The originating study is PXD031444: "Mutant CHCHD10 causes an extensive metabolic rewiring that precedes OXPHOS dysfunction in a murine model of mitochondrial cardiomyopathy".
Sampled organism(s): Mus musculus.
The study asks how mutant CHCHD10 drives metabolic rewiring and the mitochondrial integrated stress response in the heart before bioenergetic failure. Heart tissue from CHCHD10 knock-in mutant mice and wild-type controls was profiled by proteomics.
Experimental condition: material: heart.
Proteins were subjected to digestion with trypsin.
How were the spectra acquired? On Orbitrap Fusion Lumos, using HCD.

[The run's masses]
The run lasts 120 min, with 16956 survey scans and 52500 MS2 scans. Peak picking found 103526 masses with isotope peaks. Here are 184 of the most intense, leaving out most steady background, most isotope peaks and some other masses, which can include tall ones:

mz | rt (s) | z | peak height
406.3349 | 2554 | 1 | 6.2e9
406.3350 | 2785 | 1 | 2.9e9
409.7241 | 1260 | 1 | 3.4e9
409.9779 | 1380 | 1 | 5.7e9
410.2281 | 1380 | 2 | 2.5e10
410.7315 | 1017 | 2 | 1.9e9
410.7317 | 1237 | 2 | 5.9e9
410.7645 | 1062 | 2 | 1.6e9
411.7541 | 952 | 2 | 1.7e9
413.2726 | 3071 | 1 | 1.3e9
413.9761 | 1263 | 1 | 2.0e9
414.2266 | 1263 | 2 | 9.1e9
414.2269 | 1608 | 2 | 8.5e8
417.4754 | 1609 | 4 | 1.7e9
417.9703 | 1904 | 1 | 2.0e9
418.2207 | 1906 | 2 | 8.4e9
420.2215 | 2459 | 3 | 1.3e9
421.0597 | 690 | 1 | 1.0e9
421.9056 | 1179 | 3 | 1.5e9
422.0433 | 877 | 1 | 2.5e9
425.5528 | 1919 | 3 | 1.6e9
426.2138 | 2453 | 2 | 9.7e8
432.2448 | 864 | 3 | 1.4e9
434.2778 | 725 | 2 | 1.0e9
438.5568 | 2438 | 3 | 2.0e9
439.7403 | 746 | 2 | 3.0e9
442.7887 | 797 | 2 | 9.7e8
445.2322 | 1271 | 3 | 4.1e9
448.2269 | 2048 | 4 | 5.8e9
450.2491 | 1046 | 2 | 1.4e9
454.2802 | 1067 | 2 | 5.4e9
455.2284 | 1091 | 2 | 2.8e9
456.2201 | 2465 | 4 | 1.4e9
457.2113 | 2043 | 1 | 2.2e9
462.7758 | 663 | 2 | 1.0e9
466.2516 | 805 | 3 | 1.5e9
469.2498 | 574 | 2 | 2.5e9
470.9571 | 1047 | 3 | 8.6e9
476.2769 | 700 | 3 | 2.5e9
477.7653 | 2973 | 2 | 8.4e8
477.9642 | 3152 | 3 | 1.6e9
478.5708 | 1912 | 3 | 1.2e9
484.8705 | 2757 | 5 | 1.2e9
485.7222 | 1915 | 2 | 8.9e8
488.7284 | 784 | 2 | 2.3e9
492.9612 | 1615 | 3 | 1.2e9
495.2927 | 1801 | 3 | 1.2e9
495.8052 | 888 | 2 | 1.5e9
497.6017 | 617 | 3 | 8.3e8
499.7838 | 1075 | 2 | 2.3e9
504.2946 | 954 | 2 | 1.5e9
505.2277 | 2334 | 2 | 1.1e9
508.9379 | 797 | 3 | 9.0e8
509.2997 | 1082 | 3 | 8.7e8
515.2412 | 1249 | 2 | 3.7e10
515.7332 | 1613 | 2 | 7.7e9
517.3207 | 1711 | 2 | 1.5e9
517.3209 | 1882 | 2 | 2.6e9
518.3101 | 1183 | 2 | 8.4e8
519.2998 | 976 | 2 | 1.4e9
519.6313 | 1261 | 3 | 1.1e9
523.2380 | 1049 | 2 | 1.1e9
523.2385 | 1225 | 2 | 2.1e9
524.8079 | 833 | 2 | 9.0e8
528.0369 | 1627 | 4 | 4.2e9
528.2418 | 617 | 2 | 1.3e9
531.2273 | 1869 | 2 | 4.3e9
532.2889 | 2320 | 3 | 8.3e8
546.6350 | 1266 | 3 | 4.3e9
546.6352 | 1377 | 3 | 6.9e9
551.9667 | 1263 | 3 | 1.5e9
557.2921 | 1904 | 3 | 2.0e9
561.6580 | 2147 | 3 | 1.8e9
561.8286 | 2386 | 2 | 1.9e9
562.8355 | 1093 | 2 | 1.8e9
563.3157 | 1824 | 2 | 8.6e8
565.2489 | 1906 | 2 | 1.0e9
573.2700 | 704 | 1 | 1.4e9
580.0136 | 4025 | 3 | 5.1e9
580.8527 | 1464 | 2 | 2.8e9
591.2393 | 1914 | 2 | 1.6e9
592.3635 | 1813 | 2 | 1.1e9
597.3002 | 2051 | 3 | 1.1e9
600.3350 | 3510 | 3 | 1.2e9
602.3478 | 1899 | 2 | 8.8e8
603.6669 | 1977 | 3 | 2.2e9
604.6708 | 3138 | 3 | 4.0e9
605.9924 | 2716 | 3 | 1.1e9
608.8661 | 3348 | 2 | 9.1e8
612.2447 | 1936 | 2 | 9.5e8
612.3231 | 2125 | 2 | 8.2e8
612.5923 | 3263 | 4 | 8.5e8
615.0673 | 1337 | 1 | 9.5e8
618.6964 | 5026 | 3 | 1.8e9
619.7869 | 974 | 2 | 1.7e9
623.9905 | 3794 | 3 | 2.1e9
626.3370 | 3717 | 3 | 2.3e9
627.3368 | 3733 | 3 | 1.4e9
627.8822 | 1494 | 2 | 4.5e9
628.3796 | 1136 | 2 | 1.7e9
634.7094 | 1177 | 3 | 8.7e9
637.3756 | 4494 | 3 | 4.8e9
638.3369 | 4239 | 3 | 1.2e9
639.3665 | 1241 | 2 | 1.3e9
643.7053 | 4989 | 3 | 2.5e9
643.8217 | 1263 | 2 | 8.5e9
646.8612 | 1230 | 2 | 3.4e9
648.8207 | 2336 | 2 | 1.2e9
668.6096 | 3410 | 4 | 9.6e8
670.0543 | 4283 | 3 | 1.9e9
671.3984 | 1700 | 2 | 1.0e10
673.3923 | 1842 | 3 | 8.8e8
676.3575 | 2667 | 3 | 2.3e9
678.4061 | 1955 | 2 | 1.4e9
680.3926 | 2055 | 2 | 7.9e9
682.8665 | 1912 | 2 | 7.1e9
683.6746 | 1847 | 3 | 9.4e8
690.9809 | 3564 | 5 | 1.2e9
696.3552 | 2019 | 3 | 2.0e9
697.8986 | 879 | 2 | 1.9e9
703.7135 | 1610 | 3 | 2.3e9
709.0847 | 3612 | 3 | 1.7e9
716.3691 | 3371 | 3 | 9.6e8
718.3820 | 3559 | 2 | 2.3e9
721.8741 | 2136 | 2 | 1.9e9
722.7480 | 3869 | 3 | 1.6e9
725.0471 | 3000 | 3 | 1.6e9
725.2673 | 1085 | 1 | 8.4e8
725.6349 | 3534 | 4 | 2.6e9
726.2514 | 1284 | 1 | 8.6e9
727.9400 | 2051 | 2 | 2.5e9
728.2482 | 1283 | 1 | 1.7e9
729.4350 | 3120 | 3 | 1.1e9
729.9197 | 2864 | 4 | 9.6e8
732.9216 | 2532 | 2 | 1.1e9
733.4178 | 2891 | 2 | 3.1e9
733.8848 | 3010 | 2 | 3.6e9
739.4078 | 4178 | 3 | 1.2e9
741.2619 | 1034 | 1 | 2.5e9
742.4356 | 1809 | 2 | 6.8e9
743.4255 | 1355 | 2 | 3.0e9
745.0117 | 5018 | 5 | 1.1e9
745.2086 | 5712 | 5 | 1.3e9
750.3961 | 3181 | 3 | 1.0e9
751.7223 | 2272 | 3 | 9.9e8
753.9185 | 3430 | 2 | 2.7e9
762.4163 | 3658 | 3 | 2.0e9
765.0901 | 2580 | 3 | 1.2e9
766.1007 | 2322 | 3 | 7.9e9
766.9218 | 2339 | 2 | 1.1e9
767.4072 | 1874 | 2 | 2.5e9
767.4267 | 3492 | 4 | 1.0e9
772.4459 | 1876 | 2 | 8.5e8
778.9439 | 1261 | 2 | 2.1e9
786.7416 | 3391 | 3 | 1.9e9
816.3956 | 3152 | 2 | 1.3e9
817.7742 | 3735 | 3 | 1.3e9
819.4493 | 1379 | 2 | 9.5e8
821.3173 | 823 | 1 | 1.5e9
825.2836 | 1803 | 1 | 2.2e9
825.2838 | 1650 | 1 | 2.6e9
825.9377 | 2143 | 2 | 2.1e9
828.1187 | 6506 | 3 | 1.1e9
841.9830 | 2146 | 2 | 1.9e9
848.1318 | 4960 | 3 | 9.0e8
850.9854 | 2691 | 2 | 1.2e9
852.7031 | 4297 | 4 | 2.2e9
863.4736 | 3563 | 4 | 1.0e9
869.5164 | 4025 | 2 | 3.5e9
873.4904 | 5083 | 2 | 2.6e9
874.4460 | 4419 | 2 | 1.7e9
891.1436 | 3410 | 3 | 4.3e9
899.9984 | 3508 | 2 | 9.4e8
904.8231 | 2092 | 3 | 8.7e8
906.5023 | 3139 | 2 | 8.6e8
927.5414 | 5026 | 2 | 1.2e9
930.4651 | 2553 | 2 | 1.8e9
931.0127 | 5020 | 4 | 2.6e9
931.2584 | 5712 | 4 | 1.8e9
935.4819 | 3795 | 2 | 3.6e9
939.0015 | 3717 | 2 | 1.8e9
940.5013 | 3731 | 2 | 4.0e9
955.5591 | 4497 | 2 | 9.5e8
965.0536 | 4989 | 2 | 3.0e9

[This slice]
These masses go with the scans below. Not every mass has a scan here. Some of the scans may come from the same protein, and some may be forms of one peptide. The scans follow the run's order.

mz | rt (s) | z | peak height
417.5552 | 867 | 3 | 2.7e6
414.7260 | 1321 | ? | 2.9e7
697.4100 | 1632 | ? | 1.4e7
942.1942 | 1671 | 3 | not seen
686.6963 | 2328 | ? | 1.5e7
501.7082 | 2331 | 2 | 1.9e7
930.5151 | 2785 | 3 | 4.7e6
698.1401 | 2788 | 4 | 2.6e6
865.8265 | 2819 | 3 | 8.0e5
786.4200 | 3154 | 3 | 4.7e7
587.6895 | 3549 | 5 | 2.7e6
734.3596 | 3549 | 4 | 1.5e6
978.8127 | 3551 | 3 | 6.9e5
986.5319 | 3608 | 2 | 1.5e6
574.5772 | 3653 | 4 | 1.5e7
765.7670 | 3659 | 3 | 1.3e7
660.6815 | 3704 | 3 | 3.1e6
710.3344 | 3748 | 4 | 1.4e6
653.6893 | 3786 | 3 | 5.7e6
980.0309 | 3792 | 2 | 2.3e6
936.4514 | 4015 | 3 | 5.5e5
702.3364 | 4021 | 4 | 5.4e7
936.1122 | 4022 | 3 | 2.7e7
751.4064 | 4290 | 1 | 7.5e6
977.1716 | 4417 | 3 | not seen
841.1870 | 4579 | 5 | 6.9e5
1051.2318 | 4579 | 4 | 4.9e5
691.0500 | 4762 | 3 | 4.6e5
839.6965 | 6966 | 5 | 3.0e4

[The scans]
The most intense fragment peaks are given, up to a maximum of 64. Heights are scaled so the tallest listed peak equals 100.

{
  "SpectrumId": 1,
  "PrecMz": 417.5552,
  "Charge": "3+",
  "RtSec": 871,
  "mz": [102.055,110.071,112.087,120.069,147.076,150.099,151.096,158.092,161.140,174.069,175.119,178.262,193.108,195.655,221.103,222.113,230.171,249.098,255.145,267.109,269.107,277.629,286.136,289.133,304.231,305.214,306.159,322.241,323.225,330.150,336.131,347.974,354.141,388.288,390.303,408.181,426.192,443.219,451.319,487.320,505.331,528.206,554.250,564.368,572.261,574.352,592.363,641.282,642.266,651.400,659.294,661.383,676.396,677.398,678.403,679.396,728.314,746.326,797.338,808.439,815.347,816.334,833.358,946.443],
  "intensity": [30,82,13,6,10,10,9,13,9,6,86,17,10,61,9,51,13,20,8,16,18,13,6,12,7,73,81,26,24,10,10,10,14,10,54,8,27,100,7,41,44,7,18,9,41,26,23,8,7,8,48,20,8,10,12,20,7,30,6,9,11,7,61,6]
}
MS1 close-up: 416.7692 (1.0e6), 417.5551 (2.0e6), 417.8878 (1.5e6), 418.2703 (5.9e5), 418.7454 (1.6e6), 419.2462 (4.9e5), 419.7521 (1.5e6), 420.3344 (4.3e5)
Possible peptides: {"[+304.2071]-ISSSEHMR": "99%"}
Protein: Myomesin 2 (Myom2, Q14BI5)
Interpreted peaks:
mz,ion
175.119,y1
306.159,y2
443.219,y3
222.113,y3²⁺
572.261,y4
659.294,y5
330.150,y5²⁺
746.326,y6
833.358,y7
505.331,b2
592.363,b3
679.396,b4
808.439,b5
158.092,y1-NH3
289.133,y2-NH3
426.192,y3-NH3
554.250,y4-H2O
277.629,y4-H2O²⁺
641.282,y5-H2O
642.266,y5-NH3
728.314,y6-H2O
815.347,y7-H2O
816.334,y7-NH3
408.181,y7-H2O²⁺
487.320,b2-H2O
574.352,b3-H2O
661.383,b4-H2O
390.303,a1
564.368,a3
651.400,a4
249.098,internal-EH-H2O
267.109,internal-EH
269.107,internal-HM
336.131,internal-SEH-H2O
354.141,internal-SEH
102.055,Imm-E
110.071,Imm-H
112.087,Imm-R-NH3
305.214,cleaved tag

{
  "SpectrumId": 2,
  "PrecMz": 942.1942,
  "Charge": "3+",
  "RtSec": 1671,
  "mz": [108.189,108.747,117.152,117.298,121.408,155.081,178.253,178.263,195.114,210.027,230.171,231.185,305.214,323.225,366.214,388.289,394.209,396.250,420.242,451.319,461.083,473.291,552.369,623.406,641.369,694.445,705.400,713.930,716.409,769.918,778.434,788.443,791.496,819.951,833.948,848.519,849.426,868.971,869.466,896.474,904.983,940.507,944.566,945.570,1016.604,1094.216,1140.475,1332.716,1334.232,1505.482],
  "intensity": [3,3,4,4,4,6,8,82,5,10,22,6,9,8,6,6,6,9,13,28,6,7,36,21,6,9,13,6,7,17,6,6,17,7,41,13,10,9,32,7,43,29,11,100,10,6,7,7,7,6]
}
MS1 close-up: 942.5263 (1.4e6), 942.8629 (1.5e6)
Possible peptides: {"[+304.2071]-DTQAEK[+304.2071]QEQAAAPGPAATK[+304.2071]": "99%"}
Protein: Cell cycle exit and neuronal differentiation protein 1 (Cend1, Q9JKC6)
Interpreted peaks:
mz,ion
451.319,y1
552.369,y2
623.406,y3
694.445,y4
791.496,y5
396.250,y5²⁺
848.519,y6
945.570,y7
473.291,y7²⁺
1016.604,y8
420.242,b1
849.426,b5
641.369,b6²⁺
705.400,b7²⁺
769.918,b8²⁺
833.948,b9²⁺
869.466,b10²⁺
904.983,b11²⁺
940.507,b12²⁺
896.474,b11-NH3²⁺
155.081,internal-PG
394.209,internal-PGPAA
305.214,cleaved tag

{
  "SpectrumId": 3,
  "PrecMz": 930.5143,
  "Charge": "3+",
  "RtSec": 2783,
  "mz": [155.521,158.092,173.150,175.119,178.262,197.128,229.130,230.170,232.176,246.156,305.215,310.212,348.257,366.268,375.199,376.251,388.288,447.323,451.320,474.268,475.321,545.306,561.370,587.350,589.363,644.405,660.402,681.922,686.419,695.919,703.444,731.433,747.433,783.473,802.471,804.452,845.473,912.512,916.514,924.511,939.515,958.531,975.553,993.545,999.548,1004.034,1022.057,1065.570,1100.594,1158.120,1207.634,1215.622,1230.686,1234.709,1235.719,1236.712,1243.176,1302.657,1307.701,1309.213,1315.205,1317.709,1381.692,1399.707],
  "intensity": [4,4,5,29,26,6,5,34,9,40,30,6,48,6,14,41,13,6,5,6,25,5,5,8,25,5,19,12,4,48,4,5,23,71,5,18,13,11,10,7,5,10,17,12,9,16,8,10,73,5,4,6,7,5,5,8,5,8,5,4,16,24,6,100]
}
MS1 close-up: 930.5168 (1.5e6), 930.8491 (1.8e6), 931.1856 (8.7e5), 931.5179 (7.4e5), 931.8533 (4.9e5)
Possible peptides: {"[+304.2071]-AVNASGPGK[+304.2071]PSDTSEPVLVEAR": "99%"}
Protein: Myomesin 2 (Myom2, Q14BI5)
Interpreted peaks:
mz,ion
175.119,y1
246.156,y2
375.199,y3
474.268,y4
587.350,y5
686.419,y6
783.473,y7
912.512,y8
999.548,y9
1100.594,y10
1215.622,y11
1302.657,y12
1399.707,y13
916.514,y14²⁺
993.545,y16²⁺
1022.057,y17²⁺
1065.570,y18²⁺
1158.120,y20²⁺
376.251,b1
475.321,b2
589.363,b3
660.402,b4
747.433,b5
804.452,b6
958.531,b8
695.919,b9²⁺
845.473,b12²⁺
939.515,b14²⁺
1004.034,b15²⁺
158.092,y1-NH3
229.130,y2-NH3
1381.692,y13-H2O
348.257,a1
447.323,a2
561.370,a3
924.511,p-H2O³⁺
197.128,internal-PV
310.212,internal-PVL
644.405,internal-GPGK[+304.2071]
305.215,cleaved tag

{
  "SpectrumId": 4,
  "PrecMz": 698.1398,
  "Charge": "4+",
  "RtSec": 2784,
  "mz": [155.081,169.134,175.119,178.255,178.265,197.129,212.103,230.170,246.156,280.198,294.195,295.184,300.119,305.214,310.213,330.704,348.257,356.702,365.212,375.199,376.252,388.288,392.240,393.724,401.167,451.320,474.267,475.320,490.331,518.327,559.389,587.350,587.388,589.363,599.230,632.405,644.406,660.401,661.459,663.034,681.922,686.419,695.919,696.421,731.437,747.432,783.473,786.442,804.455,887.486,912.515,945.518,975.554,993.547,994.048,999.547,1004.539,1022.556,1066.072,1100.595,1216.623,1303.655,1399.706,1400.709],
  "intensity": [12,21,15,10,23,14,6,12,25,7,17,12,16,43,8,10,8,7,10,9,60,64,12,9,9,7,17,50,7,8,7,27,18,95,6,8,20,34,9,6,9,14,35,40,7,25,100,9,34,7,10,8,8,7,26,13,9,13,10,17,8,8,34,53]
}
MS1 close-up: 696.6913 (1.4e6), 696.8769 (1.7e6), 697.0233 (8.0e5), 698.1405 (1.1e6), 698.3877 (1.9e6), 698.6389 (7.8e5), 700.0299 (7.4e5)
Same neutral mass as scan 3, at another charge and at about the same time. Recurring here: scan 3's y5, y6, y7, y8, y9, y10, y13 and y16²⁺.
Possible peptides: {"[+304.2071]-AVNASGPGK[+304.2071]PSDTSEPVLVEAR": "99%"}
Protein: Myomesin 2 (Myom2, Q14BI5)
Interpreted peaks:
mz,ion
175.119,y1
246.156,y2
375.199,y3
474.267,y4
587.350,y5
686.419,y6
783.473,y7
392.240,y7²⁺
912.515,y8
999.547,y9
1100.595,y10
1399.706,y13
993.547,y16²⁺
376.252,b1
475.320,b2
589.363,b3
660.401,b4
747.432,b5
804.455,b6
695.919,b9²⁺
786.442,b6-H2O
887.486,b13-NH3²⁺
348.257,a1
632.405,a4
155.081,internal-GP
169.134,internal-PV-CO
197.129,internal-PV
212.103,internal-GPG
300.119,internal-PSD
310.213,internal-PVL
401.167,internal-PSDT
490.331,internal-GK[+304.2071]
587.388,internal-PGK[+304.2071]
644.406,internal-GPGK[+304.2071]
305.214,cleaved tag
696.421,b9²⁺ M+1
1400.709,y13 M+1

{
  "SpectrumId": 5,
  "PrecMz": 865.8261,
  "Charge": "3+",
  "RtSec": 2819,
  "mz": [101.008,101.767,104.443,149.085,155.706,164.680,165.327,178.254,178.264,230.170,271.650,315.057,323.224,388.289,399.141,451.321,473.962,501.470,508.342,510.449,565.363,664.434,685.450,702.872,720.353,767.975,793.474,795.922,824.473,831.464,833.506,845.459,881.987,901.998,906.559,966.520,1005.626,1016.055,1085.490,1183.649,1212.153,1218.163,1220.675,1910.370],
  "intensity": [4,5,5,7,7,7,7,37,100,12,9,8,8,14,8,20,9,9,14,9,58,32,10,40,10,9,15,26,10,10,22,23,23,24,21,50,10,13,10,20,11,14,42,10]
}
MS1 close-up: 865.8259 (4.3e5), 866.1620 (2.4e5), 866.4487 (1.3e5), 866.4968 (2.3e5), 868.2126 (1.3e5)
Possible peptides: {"ATLK[+304.2071]DDRGQDVSVLEVGGK[+304.2071]": "99%"}
Protein: Myomesin 2 (Myom2, Q14BI5)
Interpreted peaks:
mz,ion
451.321,y1
508.342,y2
565.363,y3
664.434,y4
793.474,y5
906.559,y6
1005.626,y7
824.473,y13²⁺
881.987,y14²⁺
833.506,b5
702.872,b10²⁺
795.922,b12²⁺
845.459,b13²⁺
901.998,b14²⁺
966.520,b15²⁺
1016.055,b16²⁺

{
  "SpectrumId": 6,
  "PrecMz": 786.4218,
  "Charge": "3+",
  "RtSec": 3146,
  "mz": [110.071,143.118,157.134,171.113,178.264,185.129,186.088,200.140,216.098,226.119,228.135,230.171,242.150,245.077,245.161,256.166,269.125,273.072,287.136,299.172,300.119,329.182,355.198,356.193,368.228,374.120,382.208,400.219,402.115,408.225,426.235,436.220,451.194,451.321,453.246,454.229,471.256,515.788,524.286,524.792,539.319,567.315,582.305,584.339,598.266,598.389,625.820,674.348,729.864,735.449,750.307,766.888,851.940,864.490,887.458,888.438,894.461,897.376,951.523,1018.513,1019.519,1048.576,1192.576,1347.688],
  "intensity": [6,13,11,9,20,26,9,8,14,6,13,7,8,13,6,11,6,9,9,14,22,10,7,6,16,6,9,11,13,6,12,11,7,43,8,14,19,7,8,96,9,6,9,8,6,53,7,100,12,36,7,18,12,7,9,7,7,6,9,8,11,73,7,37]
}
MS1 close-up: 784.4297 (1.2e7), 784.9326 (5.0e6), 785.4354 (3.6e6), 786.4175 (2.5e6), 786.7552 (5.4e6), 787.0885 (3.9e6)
Possible peptides: {"IAATNLAGIGQPSDPSEHFK[+304.2071]": "99%"}
Protein: Myomesin 2 (Myom2, Q14BI5)
Interpreted peaks:
mz,ion
451.321,y1
598.389,y2
735.449,y3
368.228,y3²⁺
864.490,y4
951.523,y5
1048.576,y6
524.792,y6²⁺
582.305,y7²⁺
625.820,y8²⁺
1347.688,y9
674.348,y9²⁺
766.888,y11²⁺
851.940,y13²⁺
887.458,y14²⁺
185.129,b2
256.166,b3
471.256,b5
584.339,b6
515.788,y6-H2O²⁺
729.864,y10-NH3²⁺
453.246,b5-H2O
454.229,b5-NH3
567.315,b6-NH3
157.134,a2
143.118,internal-GI-CO
171.113,internal-GI
186.088,internal-GQ
200.140,internal-NL-CO
216.098,internal-TN
226.119,internal-QP
228.135,internal-NL
242.150,internal-LAG
269.125,internal-ATN-H2O
287.136,internal-ATN
299.172,internal-NLA
300.119,internal-PSD
329.182,internal-TNL
356.193,internal-NLAG
400.219,internal-ATNL
451.194,internal-PSEH
598.266,internal-PSEHF
110.071,Imm-H

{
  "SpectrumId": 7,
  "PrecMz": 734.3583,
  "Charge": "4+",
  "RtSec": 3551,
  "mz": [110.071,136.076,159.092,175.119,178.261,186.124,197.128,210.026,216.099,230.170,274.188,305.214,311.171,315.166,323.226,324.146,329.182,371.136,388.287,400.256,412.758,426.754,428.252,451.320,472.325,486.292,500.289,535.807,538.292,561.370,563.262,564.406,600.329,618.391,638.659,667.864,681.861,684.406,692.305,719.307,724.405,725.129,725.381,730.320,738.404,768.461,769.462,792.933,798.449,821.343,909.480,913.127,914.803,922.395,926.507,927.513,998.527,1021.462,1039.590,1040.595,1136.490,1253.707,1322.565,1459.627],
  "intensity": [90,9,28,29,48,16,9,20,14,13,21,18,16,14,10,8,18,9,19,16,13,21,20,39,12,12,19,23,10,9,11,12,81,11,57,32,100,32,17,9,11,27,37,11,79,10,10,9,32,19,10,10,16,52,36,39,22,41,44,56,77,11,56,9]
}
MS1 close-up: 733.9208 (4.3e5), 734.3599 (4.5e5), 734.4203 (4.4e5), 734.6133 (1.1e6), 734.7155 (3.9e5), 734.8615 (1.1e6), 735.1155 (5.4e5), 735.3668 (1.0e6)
Possible peptides: {"[+304.2071]-KQGPHFAEYLHWDVTEEC[+57.0215]EVR": "60%", "K[+304.2071]QGPHFAEYLHWDVTEEC[+57.0215]EVR": "35%"}
Localization is not certain.
Protein: Myomesin 2 (Myom2, Q14BI5)
Interpreted peaks for the first candidate:
mz,ion
175.119,y1
274.188,y2
563.262,y4
692.305,y5
821.343,y6
922.395,y7
1021.462,y8
1136.490,y9
1322.565,y10
1459.627,y11
730.320,y11²⁺
561.370,b2
618.391,b3
426.754,b5²⁺
500.289,b6²⁺
535.807,b7²⁺
600.329,b8²⁺
681.861,b9²⁺
738.404,b10²⁺
538.292,b11³⁺
638.659,b13³⁺
324.146,internal-HW
110.071,Imm-H
136.076,Imm-Y
159.092,Imm-W
305.214,cleaved tag

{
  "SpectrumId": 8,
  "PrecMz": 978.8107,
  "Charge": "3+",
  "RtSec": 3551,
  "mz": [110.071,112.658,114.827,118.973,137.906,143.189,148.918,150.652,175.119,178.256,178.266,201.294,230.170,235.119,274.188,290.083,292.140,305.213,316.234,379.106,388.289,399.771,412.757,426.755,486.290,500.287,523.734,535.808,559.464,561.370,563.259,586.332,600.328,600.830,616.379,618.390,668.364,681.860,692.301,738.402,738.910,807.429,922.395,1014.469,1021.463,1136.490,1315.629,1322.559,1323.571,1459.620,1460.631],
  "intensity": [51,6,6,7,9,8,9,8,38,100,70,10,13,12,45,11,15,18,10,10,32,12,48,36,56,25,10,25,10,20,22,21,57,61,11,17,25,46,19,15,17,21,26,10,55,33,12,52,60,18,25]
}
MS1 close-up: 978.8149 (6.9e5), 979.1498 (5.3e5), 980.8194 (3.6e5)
Possible peptides: {"[+304.2071]-KQGPHFAEYLHWDVTEEC[+57.0215]EVR": "90%", "K[+304.2071]QGPHFAEYLHWDVTEEC[+57.0215]EVR": "10%"}
Localization is not certain.
Protein: Myomesin 2 (Myom2, Q14BI5)
Interpreted peaks for the first candidate:
mz,ion
175.119,y1
274.188,y2
563.259,y4
692.301,y5
922.395,y7
1021.463,y8
1136.490,y9
1322.559,y10
1459.620,y11
561.370,b2
618.390,b3
426.755,b5²⁺
500.287,b6²⁺
535.808,b7²⁺
600.328,b8²⁺
681.860,b9²⁺
738.402,b10²⁺
235.119,internal-PH
290.083,internal-EC[+57.0215]
292.140,internal-GPH
110.071,Imm-H
305.213,cleaved tag
600.830,b8²⁺ M+1
738.910,b10²⁺ M+1
1323.571,y10 M+1
1460.631,y11 M+1

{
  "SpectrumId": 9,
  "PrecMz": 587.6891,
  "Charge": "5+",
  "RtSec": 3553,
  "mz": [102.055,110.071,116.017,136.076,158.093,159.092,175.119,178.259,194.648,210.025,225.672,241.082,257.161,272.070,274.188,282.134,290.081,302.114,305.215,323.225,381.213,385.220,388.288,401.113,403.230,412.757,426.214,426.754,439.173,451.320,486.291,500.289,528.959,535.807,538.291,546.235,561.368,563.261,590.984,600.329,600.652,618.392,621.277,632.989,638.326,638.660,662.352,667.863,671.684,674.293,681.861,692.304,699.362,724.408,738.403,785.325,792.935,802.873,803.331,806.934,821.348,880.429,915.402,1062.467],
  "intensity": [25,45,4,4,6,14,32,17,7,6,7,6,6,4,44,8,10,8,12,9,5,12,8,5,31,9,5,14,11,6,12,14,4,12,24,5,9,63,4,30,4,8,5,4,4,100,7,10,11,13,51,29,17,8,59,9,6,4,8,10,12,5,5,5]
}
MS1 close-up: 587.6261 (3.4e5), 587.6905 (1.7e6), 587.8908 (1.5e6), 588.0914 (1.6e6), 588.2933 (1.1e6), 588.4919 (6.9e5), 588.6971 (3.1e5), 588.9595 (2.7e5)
Same neutral mass as scan 8, in a different charge state and at about the same time. The peaks in common include scan 8's b7²⁺, b8²⁺, b9²⁺, b10²⁺, y1, y2, y4 and y5.
Possible peptides: {"[+304.2071]-KQGPHFAEYLHWDVTEEC[+57.0215]EVR": "95%", "K[+304.2071]QGPHFAEYLHWDVTEEC[+57.0215]EVR": "5%"}
Localization is not certain.
Protein: Myomesin 2 (Myom2, Q14BI5)
Interpreted peaks for the first candidate:
mz,ion
175.119,y1
274.188,y2
403.230,y3
563.261,y4
282.134,y4²⁺
692.304,y5
821.348,y6
561.368,b2
618.392,b3
426.754,b5²⁺
500.289,b6²⁺
535.807,b7²⁺
600.329,b8²⁺
681.861,b9²⁺
738.403,b10²⁺
806.934,b11²⁺
538.291,b11³⁺
638.660,b13³⁺
671.684,b14³⁺
158.093,y1-NH3
257.161,y2-NH3
385.220,y3-H2O
546.235,y4-NH3
674.293,y5-H2O
803.331,y6-H2O
272.070,internal-EC[+57.0215]-H2O
290.081,internal-EC[+57.0215]
302.114,internal-WD
439.173,internal-HWD
102.055,Imm-E
110.071,Imm-H
136.076,Imm-Y
159.092,Imm-W
305.215,cleaved tag

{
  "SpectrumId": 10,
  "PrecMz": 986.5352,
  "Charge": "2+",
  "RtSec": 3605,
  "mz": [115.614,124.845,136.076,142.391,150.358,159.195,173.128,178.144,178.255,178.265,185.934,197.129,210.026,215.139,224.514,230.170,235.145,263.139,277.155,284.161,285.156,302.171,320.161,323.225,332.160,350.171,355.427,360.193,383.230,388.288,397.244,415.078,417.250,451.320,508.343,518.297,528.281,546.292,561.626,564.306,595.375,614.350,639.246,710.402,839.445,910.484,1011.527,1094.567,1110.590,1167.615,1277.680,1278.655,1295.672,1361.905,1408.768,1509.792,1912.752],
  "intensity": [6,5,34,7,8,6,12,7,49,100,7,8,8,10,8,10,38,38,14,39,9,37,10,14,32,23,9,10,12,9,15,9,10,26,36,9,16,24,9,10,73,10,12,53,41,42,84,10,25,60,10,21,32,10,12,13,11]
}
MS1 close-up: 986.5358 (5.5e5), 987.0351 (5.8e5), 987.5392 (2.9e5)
Possible peptides: {"YVSLTIQGVTAEDSGK[+304.2071]": "99%"}
Protein: Myomesin 2 (Myom2, Q14BI5)
Interpreted peaks:
mz,ion
451.320,y1
508.343,y2
595.375,y3
710.402,y4
839.445,y5
910.484,y6
1011.527,y7
1110.590,y8
1167.615,y9
1295.672,y10
1408.768,y11
1509.792,y12
263.139,b2
350.171,b3
564.306,b5
1277.680,y10-H2O
1278.655,y10-NH3
332.160,b3-H2O
546.292,b5-H2O
235.145,a2
197.129,internal-LT-H2O
215.139,internal-LT
284.161,internal-SLT-H2O
285.156,internal-QGV
302.171,internal-SLT
136.076,Imm-Y

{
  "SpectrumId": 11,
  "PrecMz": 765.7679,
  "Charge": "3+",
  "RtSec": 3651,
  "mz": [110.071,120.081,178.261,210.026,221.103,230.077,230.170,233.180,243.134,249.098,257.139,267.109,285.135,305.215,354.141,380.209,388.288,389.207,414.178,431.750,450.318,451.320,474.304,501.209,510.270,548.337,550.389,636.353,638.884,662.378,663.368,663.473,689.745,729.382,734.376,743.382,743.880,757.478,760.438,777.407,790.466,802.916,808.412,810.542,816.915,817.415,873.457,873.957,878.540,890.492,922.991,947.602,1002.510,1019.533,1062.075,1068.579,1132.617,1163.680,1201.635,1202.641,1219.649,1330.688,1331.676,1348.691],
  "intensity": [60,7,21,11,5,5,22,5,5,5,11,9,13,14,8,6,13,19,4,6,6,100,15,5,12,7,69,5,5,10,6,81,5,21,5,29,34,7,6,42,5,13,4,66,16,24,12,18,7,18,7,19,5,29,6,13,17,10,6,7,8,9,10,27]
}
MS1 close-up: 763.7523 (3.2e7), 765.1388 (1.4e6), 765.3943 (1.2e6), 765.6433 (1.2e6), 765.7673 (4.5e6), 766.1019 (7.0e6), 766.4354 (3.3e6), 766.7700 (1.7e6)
Possible peptides: {"NDK[+304.2071]DIELSEHFLVK[+304.2071]": "99%"}
Protein: Myomesin 2 (Myom2, Q14BI5)
Interpreted peaks:
mz,ion
451.320,y1
550.389,y2
663.473,y3
810.542,y4
947.602,y5
474.304,y5²⁺
1163.680,y7
638.884,y8²⁺
230.077,b2
662.378,b3
777.407,b4
389.207,b4²⁺
890.492,b5
1019.533,b6
510.270,b6²⁺
1132.617,b7
1219.649,b8
1348.691,b9
743.382,b10²⁺
816.915,b11²⁺
873.457,b12²⁺
922.991,b13²⁺
1002.510,b6-NH3
1201.635,b8-H2O
1330.688,b9-H2O
1331.676,b9-NH3
734.376,b10-H2O²⁺
243.134,internal-IE
249.098,internal-EH-H2O
257.139,internal-HF-CO
267.109,internal-EH
285.135,internal-HF
354.141,internal-SEH
414.178,internal-EHF
501.209,internal-SEHF
548.337,internal-DK[+304.2071]
663.368,internal-DK[+304.2071]D
790.466,internal-K[+304.2071]DIE
110.071,Imm-H
120.081,Imm-F
305.215,cleaved tag
743.880,b10²⁺ M+1
817.415,b11²⁺ M+1
873.957,b12²⁺ M+1
1202.641,b8-H2O M+1

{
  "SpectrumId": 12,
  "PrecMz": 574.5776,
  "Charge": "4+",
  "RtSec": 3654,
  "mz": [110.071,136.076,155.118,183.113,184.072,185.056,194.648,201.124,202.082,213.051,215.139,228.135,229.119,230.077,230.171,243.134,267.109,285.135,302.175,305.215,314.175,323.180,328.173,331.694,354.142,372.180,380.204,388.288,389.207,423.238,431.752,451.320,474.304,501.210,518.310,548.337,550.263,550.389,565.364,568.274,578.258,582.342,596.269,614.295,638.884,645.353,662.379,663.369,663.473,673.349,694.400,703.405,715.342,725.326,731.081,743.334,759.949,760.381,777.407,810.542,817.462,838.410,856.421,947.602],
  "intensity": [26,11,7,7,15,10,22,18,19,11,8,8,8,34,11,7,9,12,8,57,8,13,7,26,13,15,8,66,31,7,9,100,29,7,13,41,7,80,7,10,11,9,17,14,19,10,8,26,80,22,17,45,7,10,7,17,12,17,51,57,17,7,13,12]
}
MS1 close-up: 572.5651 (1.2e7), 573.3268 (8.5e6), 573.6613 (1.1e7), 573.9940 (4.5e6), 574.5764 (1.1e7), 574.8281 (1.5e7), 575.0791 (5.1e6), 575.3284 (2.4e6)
Same neutral mass as scan 11, in a different charge state and at about the same time. The peaks in common include scan 11's b4²⁺, y1, y2, y3, y4, y5, y5²⁺ and y8²⁺.
Possible peptides: {"NDK[+304.2071]DIELSEHFLVK[+304.2071]": "99%"}
Protein: Myomesin 2 (Myom2, Q14BI5)
Interpreted peaks:
mz,ion
451.320,y1
550.389,y2
663.473,y3
810.542,y4
947.602,y5
474.304,y5²⁺
582.342,y7²⁺
638.884,y8²⁺
703.405,y9²⁺
759.949,y10²⁺
817.462,y11²⁺
230.077,b2
662.379,b3
331.694,b3²⁺
777.407,b4
389.207,b4²⁺
694.400,y9-H2O²⁺
213.051,b2-NH3
645.353,b3-NH3
323.180,b3-NH3²⁺
760.381,b4-NH3
380.204,b4-H2O²⁺
202.082,a2
183.113,internal-LS-H2O
201.124,internal-LS
215.139,internal-IE-CO
229.119,internal-DI
243.134,internal-IE
267.109,internal-EH
285.135,internal-HF
354.142,internal-SEH
501.210,internal-SEHF
548.337,internal-DK[+304.2071]
110.071,Imm-H
305.215,cleaved tag

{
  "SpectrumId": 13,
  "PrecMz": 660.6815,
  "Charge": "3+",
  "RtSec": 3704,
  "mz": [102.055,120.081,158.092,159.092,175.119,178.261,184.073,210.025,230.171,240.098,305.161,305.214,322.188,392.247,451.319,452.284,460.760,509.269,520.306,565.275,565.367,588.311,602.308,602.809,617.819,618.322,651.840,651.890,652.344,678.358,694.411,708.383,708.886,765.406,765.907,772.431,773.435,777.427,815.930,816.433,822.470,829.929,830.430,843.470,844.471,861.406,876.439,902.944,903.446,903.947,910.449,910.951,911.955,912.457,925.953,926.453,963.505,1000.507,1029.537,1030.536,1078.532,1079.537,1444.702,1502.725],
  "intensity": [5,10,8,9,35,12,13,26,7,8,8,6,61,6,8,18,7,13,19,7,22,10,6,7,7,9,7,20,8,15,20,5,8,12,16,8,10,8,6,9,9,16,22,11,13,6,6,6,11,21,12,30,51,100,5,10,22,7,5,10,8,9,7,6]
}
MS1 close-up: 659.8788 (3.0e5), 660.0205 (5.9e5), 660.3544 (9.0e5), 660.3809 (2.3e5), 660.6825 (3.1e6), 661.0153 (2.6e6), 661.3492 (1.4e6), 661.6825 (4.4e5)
Possible peptides: {"[+304.2071]-SQPERDWVLNEFR": "99%"}
Protein: Probable ATP-dependent RNA helicase DDX17 (Ddx17, Q501J6)
Interpreted peaks:
mz,ion
175.119,y1
322.188,y2
565.275,y4
678.358,y5
777.427,y6
963.505,y7
1078.532,y8
617.819,y9²⁺
392.247,b1
520.306,b2
509.269,b6²⁺
602.308,b7²⁺
651.840,b8²⁺
708.383,b9²⁺
765.406,b10²⁺
829.929,b11²⁺
158.092,y1-NH3
305.161,y2-NH3
1000.507,b6-NH3
102.055,Imm-E
120.081,Imm-F
159.092,Imm-W
305.214,cleaved tag
602.809,b7²⁺ M+1
618.322,y9²⁺ M+1
652.344,b8²⁺ M+1
708.886,b9²⁺ M+1
765.907,b10²⁺ M+1
830.430,b11²⁺ M+1
1079.537,y8 M+1

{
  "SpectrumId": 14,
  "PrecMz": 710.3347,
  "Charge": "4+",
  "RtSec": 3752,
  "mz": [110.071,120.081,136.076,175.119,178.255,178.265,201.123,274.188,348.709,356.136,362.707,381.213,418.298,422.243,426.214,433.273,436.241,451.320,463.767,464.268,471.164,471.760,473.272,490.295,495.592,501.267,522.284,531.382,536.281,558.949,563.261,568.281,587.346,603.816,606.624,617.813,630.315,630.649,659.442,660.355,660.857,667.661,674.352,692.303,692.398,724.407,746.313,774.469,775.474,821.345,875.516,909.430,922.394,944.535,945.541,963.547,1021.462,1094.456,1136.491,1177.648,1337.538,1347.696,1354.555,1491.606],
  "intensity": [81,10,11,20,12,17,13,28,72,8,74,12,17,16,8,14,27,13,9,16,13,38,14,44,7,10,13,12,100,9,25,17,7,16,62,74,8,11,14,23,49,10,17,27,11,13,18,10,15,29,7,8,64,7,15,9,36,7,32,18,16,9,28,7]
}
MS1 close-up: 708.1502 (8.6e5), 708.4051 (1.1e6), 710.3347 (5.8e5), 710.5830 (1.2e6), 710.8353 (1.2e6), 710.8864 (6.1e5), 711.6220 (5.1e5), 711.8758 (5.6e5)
Relative to scan 9, this peptide measures about 96.10 Da lighter. Shared peaks include that scan's y1, y2, y4, y5 and y6. Moved by the same mass, divided by the ion's charge: scan 9's b13³⁺ to 606.624 (b12³⁺ here).
Possible peptides: {"[+304.2071]-QGPHFAEYLHW[+31.9898]DVTEEC[+57.0215]EVR": "90%"}
Protein: Myomesin 2 (Myom2, Q14BI5)
Interpreted peaks:
mz,ion
175.119,y1
274.188,y2
563.261,y4
692.303,y5
821.345,y6
922.394,y7
1021.462,y8
1136.491,y9
1354.555,y10
1491.606,y11
746.313,y11²⁺
433.273,b1
490.295,b2
587.346,b3
724.407,b4
362.707,b4²⁺
436.241,b5²⁺
471.760,b6²⁺
536.281,b7²⁺
617.813,b8²⁺
1347.696,b9
674.352,b9²⁺
495.592,b10³⁺
568.281,b11³⁺
909.430,b12²⁺
606.624,b12³⁺
1337.538,y10-NH3
473.272,b2-NH3
201.123,internal-VT
356.136,internal-HW[+31.9898]
471.164,internal-HW[+31.9898]D
110.071,Imm-H
120.081,Imm-F
136.076,Imm-Y

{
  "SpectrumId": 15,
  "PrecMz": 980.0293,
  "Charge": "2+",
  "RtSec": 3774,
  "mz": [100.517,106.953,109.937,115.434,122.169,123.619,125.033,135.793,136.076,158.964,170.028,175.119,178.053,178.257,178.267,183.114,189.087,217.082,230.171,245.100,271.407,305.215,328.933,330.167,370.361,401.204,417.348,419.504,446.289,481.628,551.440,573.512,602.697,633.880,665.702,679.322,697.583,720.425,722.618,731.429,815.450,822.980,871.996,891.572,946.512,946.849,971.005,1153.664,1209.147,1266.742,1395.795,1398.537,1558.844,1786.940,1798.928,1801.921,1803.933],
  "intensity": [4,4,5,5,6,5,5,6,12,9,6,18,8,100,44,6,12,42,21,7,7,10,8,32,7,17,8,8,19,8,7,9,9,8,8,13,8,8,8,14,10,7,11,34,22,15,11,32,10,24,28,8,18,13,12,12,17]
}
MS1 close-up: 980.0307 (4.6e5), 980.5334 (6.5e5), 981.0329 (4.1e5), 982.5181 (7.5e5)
Possible peptides: {"SELAYEIFDK[+304.2071]GQVR": "99%"}
Protein: Myomesin 2 (Myom2, Q14BI5)
Interpreted peaks:
mz,ion
175.119,y1
891.572,y5
1153.664,y7
1266.742,y8
633.880,y8²⁺
1395.795,y9
1558.844,y10
815.450,y11²⁺
871.996,y12²⁺
217.082,b2
330.167,b3
401.204,b4
189.087,a2
136.076,Imm-Y
305.215,cleaved tag

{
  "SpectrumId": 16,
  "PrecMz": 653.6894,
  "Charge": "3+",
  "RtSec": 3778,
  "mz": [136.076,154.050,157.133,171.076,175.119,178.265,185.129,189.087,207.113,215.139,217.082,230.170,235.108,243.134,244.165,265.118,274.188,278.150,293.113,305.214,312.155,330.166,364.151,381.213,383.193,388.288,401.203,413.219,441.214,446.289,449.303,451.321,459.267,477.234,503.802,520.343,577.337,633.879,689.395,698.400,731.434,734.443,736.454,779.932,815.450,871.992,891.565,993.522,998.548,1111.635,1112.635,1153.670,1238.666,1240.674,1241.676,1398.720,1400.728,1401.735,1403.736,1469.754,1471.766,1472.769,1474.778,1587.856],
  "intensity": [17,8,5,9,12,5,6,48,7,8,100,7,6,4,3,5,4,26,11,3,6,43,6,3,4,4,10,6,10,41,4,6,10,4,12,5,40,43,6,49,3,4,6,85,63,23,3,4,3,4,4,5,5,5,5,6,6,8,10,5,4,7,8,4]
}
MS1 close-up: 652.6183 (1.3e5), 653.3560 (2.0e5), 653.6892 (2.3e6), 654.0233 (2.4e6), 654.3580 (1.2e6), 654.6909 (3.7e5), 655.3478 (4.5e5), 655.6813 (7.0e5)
Same neutral mass as scan 15, in a different charge state and at about the same time. Recurring here: that scan's b3, b4, y1, y5, y7, y8²⁺, y11²⁺ and y12²⁺.
Possible peptides: {"SELAYEIFDK[+304.2071]GQVR": "99%"}
Protein: Myomesin 2 (Myom2, Q14BI5)
Interpreted peaks:
mz,ion
175.119,y1
274.188,y2
459.267,y4
891.565,y5
446.289,y5²⁺
503.802,y6²⁺
1153.670,y7
577.337,y7²⁺
633.879,y8²⁺
698.400,y9²⁺
779.932,y10²⁺
815.450,y11²⁺
871.992,y12²⁺
217.082,b2
330.166,b3
401.203,b4
689.395,y9-H2O²⁺
312.155,b3-H2O
383.193,b4-H2O
189.087,a2
157.133,internal-LA-CO
185.129,internal-LA
207.113,internal-AY-CO
215.139,internal-EL-CO
235.108,internal-AY
243.134,internal-EL
265.118,internal-YE-CO
293.113,internal-YE
364.151,internal-AYE
477.234,internal-ELAY
136.076,Imm-Y
305.214,cleaved tag

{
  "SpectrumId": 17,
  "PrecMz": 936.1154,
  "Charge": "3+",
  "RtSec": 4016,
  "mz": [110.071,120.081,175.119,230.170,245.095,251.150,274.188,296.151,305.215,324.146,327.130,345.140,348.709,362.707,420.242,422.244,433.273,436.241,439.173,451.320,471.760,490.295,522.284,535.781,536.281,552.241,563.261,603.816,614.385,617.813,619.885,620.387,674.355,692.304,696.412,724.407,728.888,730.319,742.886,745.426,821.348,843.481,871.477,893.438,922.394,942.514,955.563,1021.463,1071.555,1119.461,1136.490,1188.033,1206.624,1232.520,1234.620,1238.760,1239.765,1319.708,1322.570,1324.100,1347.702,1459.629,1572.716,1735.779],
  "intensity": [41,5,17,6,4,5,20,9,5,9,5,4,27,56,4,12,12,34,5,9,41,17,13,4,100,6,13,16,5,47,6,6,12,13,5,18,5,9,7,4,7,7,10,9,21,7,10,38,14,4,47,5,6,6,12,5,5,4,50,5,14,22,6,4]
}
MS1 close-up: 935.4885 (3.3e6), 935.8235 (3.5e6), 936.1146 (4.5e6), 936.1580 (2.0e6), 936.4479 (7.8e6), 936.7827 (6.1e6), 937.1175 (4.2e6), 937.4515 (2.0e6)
Relative to scan 14, the neutral mass is about 31.99 Da lighter. Shared peaks include that scan's y1, y2, y4, y5, y6, y7, y8 and y9. Moved by the same mass, divided by the ion's charge: scan 14's b12²⁺ to 893.438, y10 to 1322.570, y11 to 1459.629, y11²⁺ to 730.319.
Possible peptides: {"[+304.2071]-QGPHFAEYLHWDVTEEC[+57.0215]EVR": "99%"}
Protein: Myomesin 2 (Myom2, Q14BI5)
Interpreted peaks:
mz,ion
175.119,y1
274.188,y2
563.261,y4
692.304,y5
821.348,y6
922.394,y7
1021.463,y8
1136.490,y9
1322.570,y10
1459.629,y11
730.319,y11²⁺
1572.716,y12
1735.779,y13
433.273,b1
490.295,b2
724.407,b4
362.707,b4²⁺
871.477,b5
436.241,b5²⁺
942.514,b6
471.760,b6²⁺
1071.555,b7
536.281,b7²⁺
1234.620,b8
617.813,b8²⁺
1347.702,b9
674.355,b9²⁺
742.886,b10²⁺
893.438,b12²⁺
1119.461,y9-NH3
696.412,a4
843.481,a5
1206.624,a8
1319.708,a9
251.150,internal-LH
296.151,internal-HW-CO
324.146,internal-HW
439.173,internal-HWD
110.071,Imm-H
120.081,Imm-F
305.215,cleaved tag

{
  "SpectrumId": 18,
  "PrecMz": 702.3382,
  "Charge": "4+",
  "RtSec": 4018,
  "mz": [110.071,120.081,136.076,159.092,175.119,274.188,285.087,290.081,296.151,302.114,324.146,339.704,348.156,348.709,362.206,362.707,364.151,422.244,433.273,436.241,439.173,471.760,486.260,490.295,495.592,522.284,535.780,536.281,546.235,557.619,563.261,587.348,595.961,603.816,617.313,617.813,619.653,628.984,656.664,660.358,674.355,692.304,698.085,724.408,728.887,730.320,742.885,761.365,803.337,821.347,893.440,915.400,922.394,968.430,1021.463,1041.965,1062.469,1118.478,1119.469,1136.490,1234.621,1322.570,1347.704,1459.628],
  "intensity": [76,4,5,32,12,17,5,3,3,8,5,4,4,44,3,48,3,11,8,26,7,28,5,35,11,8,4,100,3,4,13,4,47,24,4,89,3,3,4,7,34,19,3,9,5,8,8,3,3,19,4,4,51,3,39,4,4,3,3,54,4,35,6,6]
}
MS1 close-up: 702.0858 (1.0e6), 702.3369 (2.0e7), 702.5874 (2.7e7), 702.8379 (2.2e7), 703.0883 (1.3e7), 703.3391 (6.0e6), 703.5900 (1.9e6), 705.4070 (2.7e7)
The same neutral mass as scan 17, at another charge and at about the same time. The peaks in common include that scan's y5, y6, y7, y8, y9, y10, y11 and y11²⁺.
Possible peptides: {"[+304.2071]-QGPHFAEYLHWDVTEEC[+57.0215]EVR": "99%"}
Protein: Myomesin 2 (Myom2, Q14BI5)
Interpreted peaks:
mz,ion
175.119,y1
274.188,y2
563.261,y4
692.304,y5
821.347,y6
922.394,y7
1021.463,y8
1136.490,y9
1322.570,y10
1459.628,y11
730.320,y11²⁺
968.430,y15²⁺
1041.965,y16²⁺
433.273,b1
490.295,b2
587.348,b3
724.408,b4
362.707,b4²⁺
436.241,b5²⁺
471.760,b6²⁺
536.281,b7²⁺
1234.621,b8
617.813,b8²⁺
1347.704,b9
674.355,b9²⁺
742.885,b10²⁺
495.592,b10³⁺
557.619,b11³⁺
893.440,b12²⁺
595.961,b12³⁺
628.984,b13³⁺
546.235,y4-NH3
803.337,y6-H2O
1118.478,y9-H2O
1119.469,y9-NH3
698.085,p-NH3⁴⁺
290.081,internal-EC[+57.0215]
296.151,internal-HW-CO
302.114,internal-WD
324.146,internal-HW
348.156,internal-FAE
364.151,internal-AEY
439.173,internal-HWD
110.071,Imm-H
120.081,Imm-F
136.076,Imm-Y
159.092,Imm-W

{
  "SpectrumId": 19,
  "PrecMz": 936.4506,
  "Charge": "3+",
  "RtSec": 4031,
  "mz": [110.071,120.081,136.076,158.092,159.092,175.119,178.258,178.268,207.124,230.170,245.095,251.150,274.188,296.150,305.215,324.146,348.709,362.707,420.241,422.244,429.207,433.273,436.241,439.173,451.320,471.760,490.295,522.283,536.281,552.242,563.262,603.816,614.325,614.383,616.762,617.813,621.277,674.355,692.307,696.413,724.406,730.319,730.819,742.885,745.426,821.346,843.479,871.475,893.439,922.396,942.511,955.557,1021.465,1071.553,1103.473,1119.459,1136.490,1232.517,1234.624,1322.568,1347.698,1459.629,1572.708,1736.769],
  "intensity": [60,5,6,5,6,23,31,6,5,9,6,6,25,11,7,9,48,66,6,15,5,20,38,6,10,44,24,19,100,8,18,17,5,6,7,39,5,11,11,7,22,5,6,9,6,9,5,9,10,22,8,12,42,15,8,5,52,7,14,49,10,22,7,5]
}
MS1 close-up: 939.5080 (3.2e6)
Possible peptides: {"[+304.2071]-QGPHFAEYLHWDVTEEC[+57.0215]EVR with an M+1 precursor": "99%"}
Protein: Myomesin 2 (Myom2, Q14BI5)
Interpreted peaks:
mz,ion
175.119,y1
274.188,y2
563.262,y4
692.307,y5
821.346,y6
922.396,y7
1021.465,y8
1136.490,y9
1322.568,y10
1459.629,y11
730.319,y11²⁺
1572.708,y12
433.273,b1
490.295,b2
724.406,b4
362.707,b4²⁺
871.475,b5
436.241,b5²⁺
942.511,b6
471.760,b6²⁺
1071.553,b7
536.281,b7²⁺
1234.624,b8
617.813,b8²⁺
1347.698,b9
674.355,b9²⁺
742.885,b10²⁺
893.439,b12²⁺
158.092,y1-NH3
1119.459,y9-NH3
696.413,a4
843.479,a5
251.150,internal-LH
296.150,internal-HW-CO
324.146,internal-HW
439.173,internal-HWD
110.071,Imm-H
120.081,Imm-F
136.076,Imm-Y
159.092,Imm-W
305.215,cleaved tag
730.819,y11²⁺ M+1

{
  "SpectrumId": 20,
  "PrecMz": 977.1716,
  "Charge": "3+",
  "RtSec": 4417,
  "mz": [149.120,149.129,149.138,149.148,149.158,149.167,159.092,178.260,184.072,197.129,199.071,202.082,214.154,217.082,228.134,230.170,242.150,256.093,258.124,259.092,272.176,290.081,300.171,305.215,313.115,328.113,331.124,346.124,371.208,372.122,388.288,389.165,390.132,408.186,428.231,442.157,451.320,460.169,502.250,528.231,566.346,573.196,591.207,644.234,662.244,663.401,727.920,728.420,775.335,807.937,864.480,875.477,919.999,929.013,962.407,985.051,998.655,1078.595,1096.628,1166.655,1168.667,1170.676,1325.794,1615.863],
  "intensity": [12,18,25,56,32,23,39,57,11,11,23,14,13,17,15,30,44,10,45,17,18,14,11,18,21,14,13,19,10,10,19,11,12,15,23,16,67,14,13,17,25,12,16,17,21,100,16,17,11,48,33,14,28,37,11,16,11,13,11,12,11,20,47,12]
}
Possible peptides: {"IGGSEEMAWLQIC[+57.0215]EPTEK[+304.2071]DK[+304.2071]": "99%"}
Protein: Myomesin 2 (Myom2, Q14BI5)
Interpreted peaks:
mz,ion
451.320,y1
566.346,y2
998.655,y3
1325.794,y6
663.401,y6²⁺
727.920,y7²⁺
807.937,y8²⁺
864.480,y9²⁺
985.051,y11²⁺
228.134,b3
775.335,b8
919.999,y10-NH3²⁺
184.072,internal-GGS-H2O
202.082,internal-GGS
328.113,internal-SEE-H2O
331.124,internal-GGSE
346.124,internal-SEE
371.208,internal-AWL
372.122,internal-EEM-H2O
389.165,internal-MAW
390.132,internal-EEM
428.231,internal-WLQ
502.250,internal-MAWL
875.477,internal-PTEK[+304.2071]D
159.092,Imm-W
305.215,cleaved tag
728.420,y7²⁺ M+1

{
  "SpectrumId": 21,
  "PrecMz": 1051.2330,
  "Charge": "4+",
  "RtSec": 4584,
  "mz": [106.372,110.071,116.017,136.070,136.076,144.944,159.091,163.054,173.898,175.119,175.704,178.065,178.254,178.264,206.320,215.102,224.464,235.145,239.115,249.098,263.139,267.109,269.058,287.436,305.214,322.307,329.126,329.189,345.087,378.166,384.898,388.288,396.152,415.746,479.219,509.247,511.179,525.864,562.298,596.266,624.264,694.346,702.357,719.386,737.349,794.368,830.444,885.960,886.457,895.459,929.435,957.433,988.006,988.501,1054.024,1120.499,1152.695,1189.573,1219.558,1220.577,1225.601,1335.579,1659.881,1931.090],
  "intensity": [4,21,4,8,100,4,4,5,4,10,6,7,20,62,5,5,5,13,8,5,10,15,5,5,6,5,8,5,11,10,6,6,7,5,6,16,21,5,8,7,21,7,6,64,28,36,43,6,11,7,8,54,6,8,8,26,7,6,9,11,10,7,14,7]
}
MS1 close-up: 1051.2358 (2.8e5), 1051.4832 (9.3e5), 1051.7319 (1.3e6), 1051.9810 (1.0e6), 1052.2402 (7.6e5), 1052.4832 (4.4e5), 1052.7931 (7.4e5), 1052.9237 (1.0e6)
Possible peptides: {"HEEDLLGYYVDC[+57.0215]C[+57.0215]VAGTNMWEPC[+57.0215]NHK[+304.2071]PIGYNR": "90%"}
Protein: Myomesin 2 (Myom2, Q14BI5)
Interpreted peaks:
mz,ion
175.119,y1
509.247,y4
719.386,y6
1659.881,y11
830.444,y11²⁺
988.006,y13²⁺
1189.573,y17²⁺
267.109,b2
396.152,b3
511.179,b4
624.264,b5
737.349,b6
794.368,b7
957.433,b8
479.219,b8²⁺
1120.499,b9
1219.558,b10
702.357,y6-NH3
885.960,y12-H2O²⁺
886.457,y12-NH3²⁺
249.098,b2-H2O
239.115,a2
596.266,a5
929.435,a8
215.102,internal-VD
235.145,internal-YV-CO
263.139,internal-YV
378.166,internal-YVD
110.071,Imm-H
136.076,Imm-Y
159.091,Imm-W
305.214,cleaved tag
988.501,y13²⁺ M+1

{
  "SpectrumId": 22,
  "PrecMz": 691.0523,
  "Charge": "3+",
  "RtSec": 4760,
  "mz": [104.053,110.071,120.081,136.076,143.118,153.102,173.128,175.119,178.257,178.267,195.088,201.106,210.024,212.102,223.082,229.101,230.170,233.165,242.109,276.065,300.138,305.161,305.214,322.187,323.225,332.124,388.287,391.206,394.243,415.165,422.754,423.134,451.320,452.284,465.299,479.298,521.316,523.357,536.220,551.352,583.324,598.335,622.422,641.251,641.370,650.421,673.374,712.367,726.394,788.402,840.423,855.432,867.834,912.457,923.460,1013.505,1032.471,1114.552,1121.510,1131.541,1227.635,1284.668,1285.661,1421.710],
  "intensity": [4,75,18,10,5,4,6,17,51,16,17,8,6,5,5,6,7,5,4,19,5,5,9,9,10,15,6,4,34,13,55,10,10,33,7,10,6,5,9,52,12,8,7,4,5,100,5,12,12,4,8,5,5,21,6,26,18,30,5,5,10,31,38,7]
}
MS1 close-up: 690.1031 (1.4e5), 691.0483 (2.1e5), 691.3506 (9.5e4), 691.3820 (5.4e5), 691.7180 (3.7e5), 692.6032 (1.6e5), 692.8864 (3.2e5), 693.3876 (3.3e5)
Possible peptides: {"[+304.2071]-FVVHGLTTGEQYIFR": "99%"}
Protein: Myomesin 2 (Myom2, Q14BI5)
Interpreted peaks:
mz,ion
175.119,y1
322.187,y2
598.335,y4
726.394,y5
855.432,y6
912.457,y7
1013.505,y8
1114.552,y9
1227.635,y10
1284.668,y11
1421.710,y12
452.284,b1
551.352,b2
650.421,b3
394.243,b4²⁺
422.754,b5²⁺
479.298,b6²⁺
673.374,b10²⁺
305.161,y2-NH3
523.357,a2
622.422,a3
195.088,internal-HG
110.071,Imm-H
120.081,Imm-F
136.076,Imm-Y
305.214,cleaved tag
1285.661,y11 M+1

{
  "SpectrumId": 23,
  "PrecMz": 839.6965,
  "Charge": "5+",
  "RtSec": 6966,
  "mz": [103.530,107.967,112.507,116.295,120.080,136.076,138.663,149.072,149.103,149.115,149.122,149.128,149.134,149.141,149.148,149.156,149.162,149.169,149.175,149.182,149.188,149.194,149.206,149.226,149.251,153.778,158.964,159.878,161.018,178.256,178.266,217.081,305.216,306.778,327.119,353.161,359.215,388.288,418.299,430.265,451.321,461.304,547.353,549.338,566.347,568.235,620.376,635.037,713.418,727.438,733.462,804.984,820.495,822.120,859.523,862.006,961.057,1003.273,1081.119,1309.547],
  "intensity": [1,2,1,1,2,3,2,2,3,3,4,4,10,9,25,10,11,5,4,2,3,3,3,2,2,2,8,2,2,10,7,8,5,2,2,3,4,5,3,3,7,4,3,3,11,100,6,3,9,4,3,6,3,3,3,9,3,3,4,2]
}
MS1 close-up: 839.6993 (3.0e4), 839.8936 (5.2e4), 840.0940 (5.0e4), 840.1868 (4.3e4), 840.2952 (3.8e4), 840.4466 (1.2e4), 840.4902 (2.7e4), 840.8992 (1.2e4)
Possible peptides: {"[+304.2071]-LMALSNEIK[+304.2071]NPTIPLK[+304.2071]SELAYEIFDK[+304.2071]": "90%"}
Protein: Myomesin 2 (Myom2, Q14BI5)
Interpreted peaks:
mz,ion
451.321,y1
566.347,y2
713.418,y3
1081.119,y13²⁺
418.299,b1
549.338,b2
620.376,b3
733.462,b4
820.495,b5
804.984,b9²⁺
862.006,b10²⁺
961.057,b12²⁺
120.080,Imm-F
136.076,Imm-Y
305.216,cleaved tag

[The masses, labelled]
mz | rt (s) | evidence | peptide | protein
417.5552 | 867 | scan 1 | [+304.2071]-ISSSEHMR | Myom2
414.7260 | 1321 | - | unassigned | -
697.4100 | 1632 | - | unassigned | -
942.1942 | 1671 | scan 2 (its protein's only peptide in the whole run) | [+304.2071]-DTQAEK[+304.2071]QEQAAAPGPAATK[+304.2071] | Cend1 (rests on one peptide)
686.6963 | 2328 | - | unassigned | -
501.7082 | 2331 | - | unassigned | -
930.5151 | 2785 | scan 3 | [+304.2071]-AVNASGPGK[+304.2071]PSDTSEPVLVEAR | Myom2
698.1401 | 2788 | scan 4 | [+304.2071]-AVNASGPGK[+304.2071]PSDTSEPVLVEAR | Myom2
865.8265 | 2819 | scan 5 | ATLK[+304.2071]DDRGQDVSVLEVGGK[+304.2071] | Myom2
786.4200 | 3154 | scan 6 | IAATNLAGIGQPSDPSEHFK[+304.2071] | Myom2
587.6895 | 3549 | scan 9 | [+304.2071]-KQGPHFAEYLHWDVTEEC[+57.0215]EVR (site uncertain) | Myom2
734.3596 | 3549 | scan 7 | [+304.2071]-KQGPHFAEYLHWDVTEEC[+57.0215]EVR (site uncertain) | Myom2
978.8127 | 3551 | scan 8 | [+304.2071]-KQGPHFAEYLHWDVTEEC[+57.0215]EVR (site uncertain) | Myom2
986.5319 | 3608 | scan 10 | YVSLTIQGVTAEDSGK[+304.2071] | Myom2
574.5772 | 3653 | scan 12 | NDK[+304.2071]DIELSEHFLVK[+304.2071] | Myom2
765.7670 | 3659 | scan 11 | NDK[+304.2071]DIELSEHFLVK[+304.2071] | Myom2
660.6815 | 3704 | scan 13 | [+304.2071]-SQPERDWVLNEFR | Ddx17
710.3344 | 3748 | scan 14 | [+304.2071]-QGPHFAEYLHW[+31.9898]DVTEEC[+57.0215]EVR | Myom2
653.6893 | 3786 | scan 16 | SELAYEIFDK[+304.2071]GQVR | Myom2
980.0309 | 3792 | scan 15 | SELAYEIFDK[+304.2071]GQVR | Myom2
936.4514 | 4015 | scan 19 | [+304.2071]-QGPHFAEYLHWDVTEEC[+57.0215]EVR with an M+1 precursor | Myom2
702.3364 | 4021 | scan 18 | [+304.2071]-QGPHFAEYLHWDVTEEC[+57.0215]EVR | Myom2
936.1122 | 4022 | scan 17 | [+304.2071]-QGPHFAEYLHWDVTEEC[+57.0215]EVR | Myom2
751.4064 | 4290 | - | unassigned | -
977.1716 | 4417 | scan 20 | IGGSEEMAWLQIC[+57.0215]EPTEK[+304.2071]DK[+304.2071] | Myom2
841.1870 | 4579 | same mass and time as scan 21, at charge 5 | HEEDLLGYYVDC[+57.0215]C[+57.0215]VAGTNMWEPC[+57.0215]NHK[+304.2071]PIGYNR | Myom2
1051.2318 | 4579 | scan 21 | HEEDLLGYYVDC[+57.0215]C[+57.0215]VAGTNMWEPC[+57.0215]NHK[+304.2071]PIGYNR | Myom2
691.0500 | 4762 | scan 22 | [+304.2071]-FVVHGLTTGEQYIFR | Myom2
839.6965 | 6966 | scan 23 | [+304.2071]-LMALSNEIK[+304.2071]NPTIPLK[+304.2071]SELAYEIFDK[+304.2071] | Myom2

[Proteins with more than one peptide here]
- Scans 1, 3, 4, 5, 6, 7, 8, 9, 10, 11, 12, 14, 15, 16, 17, 18, 19, 20, 21, 22 and 23: 13 peptides of Myomesin 2 (Myom2, Q14BI5). These scans cover residues 637-683, 785-804, 889-910, 1004-1033, 1127-1147, 1200-1218, 1271-1298, 1381-1394 and 1400-1415 of its 1463 residues.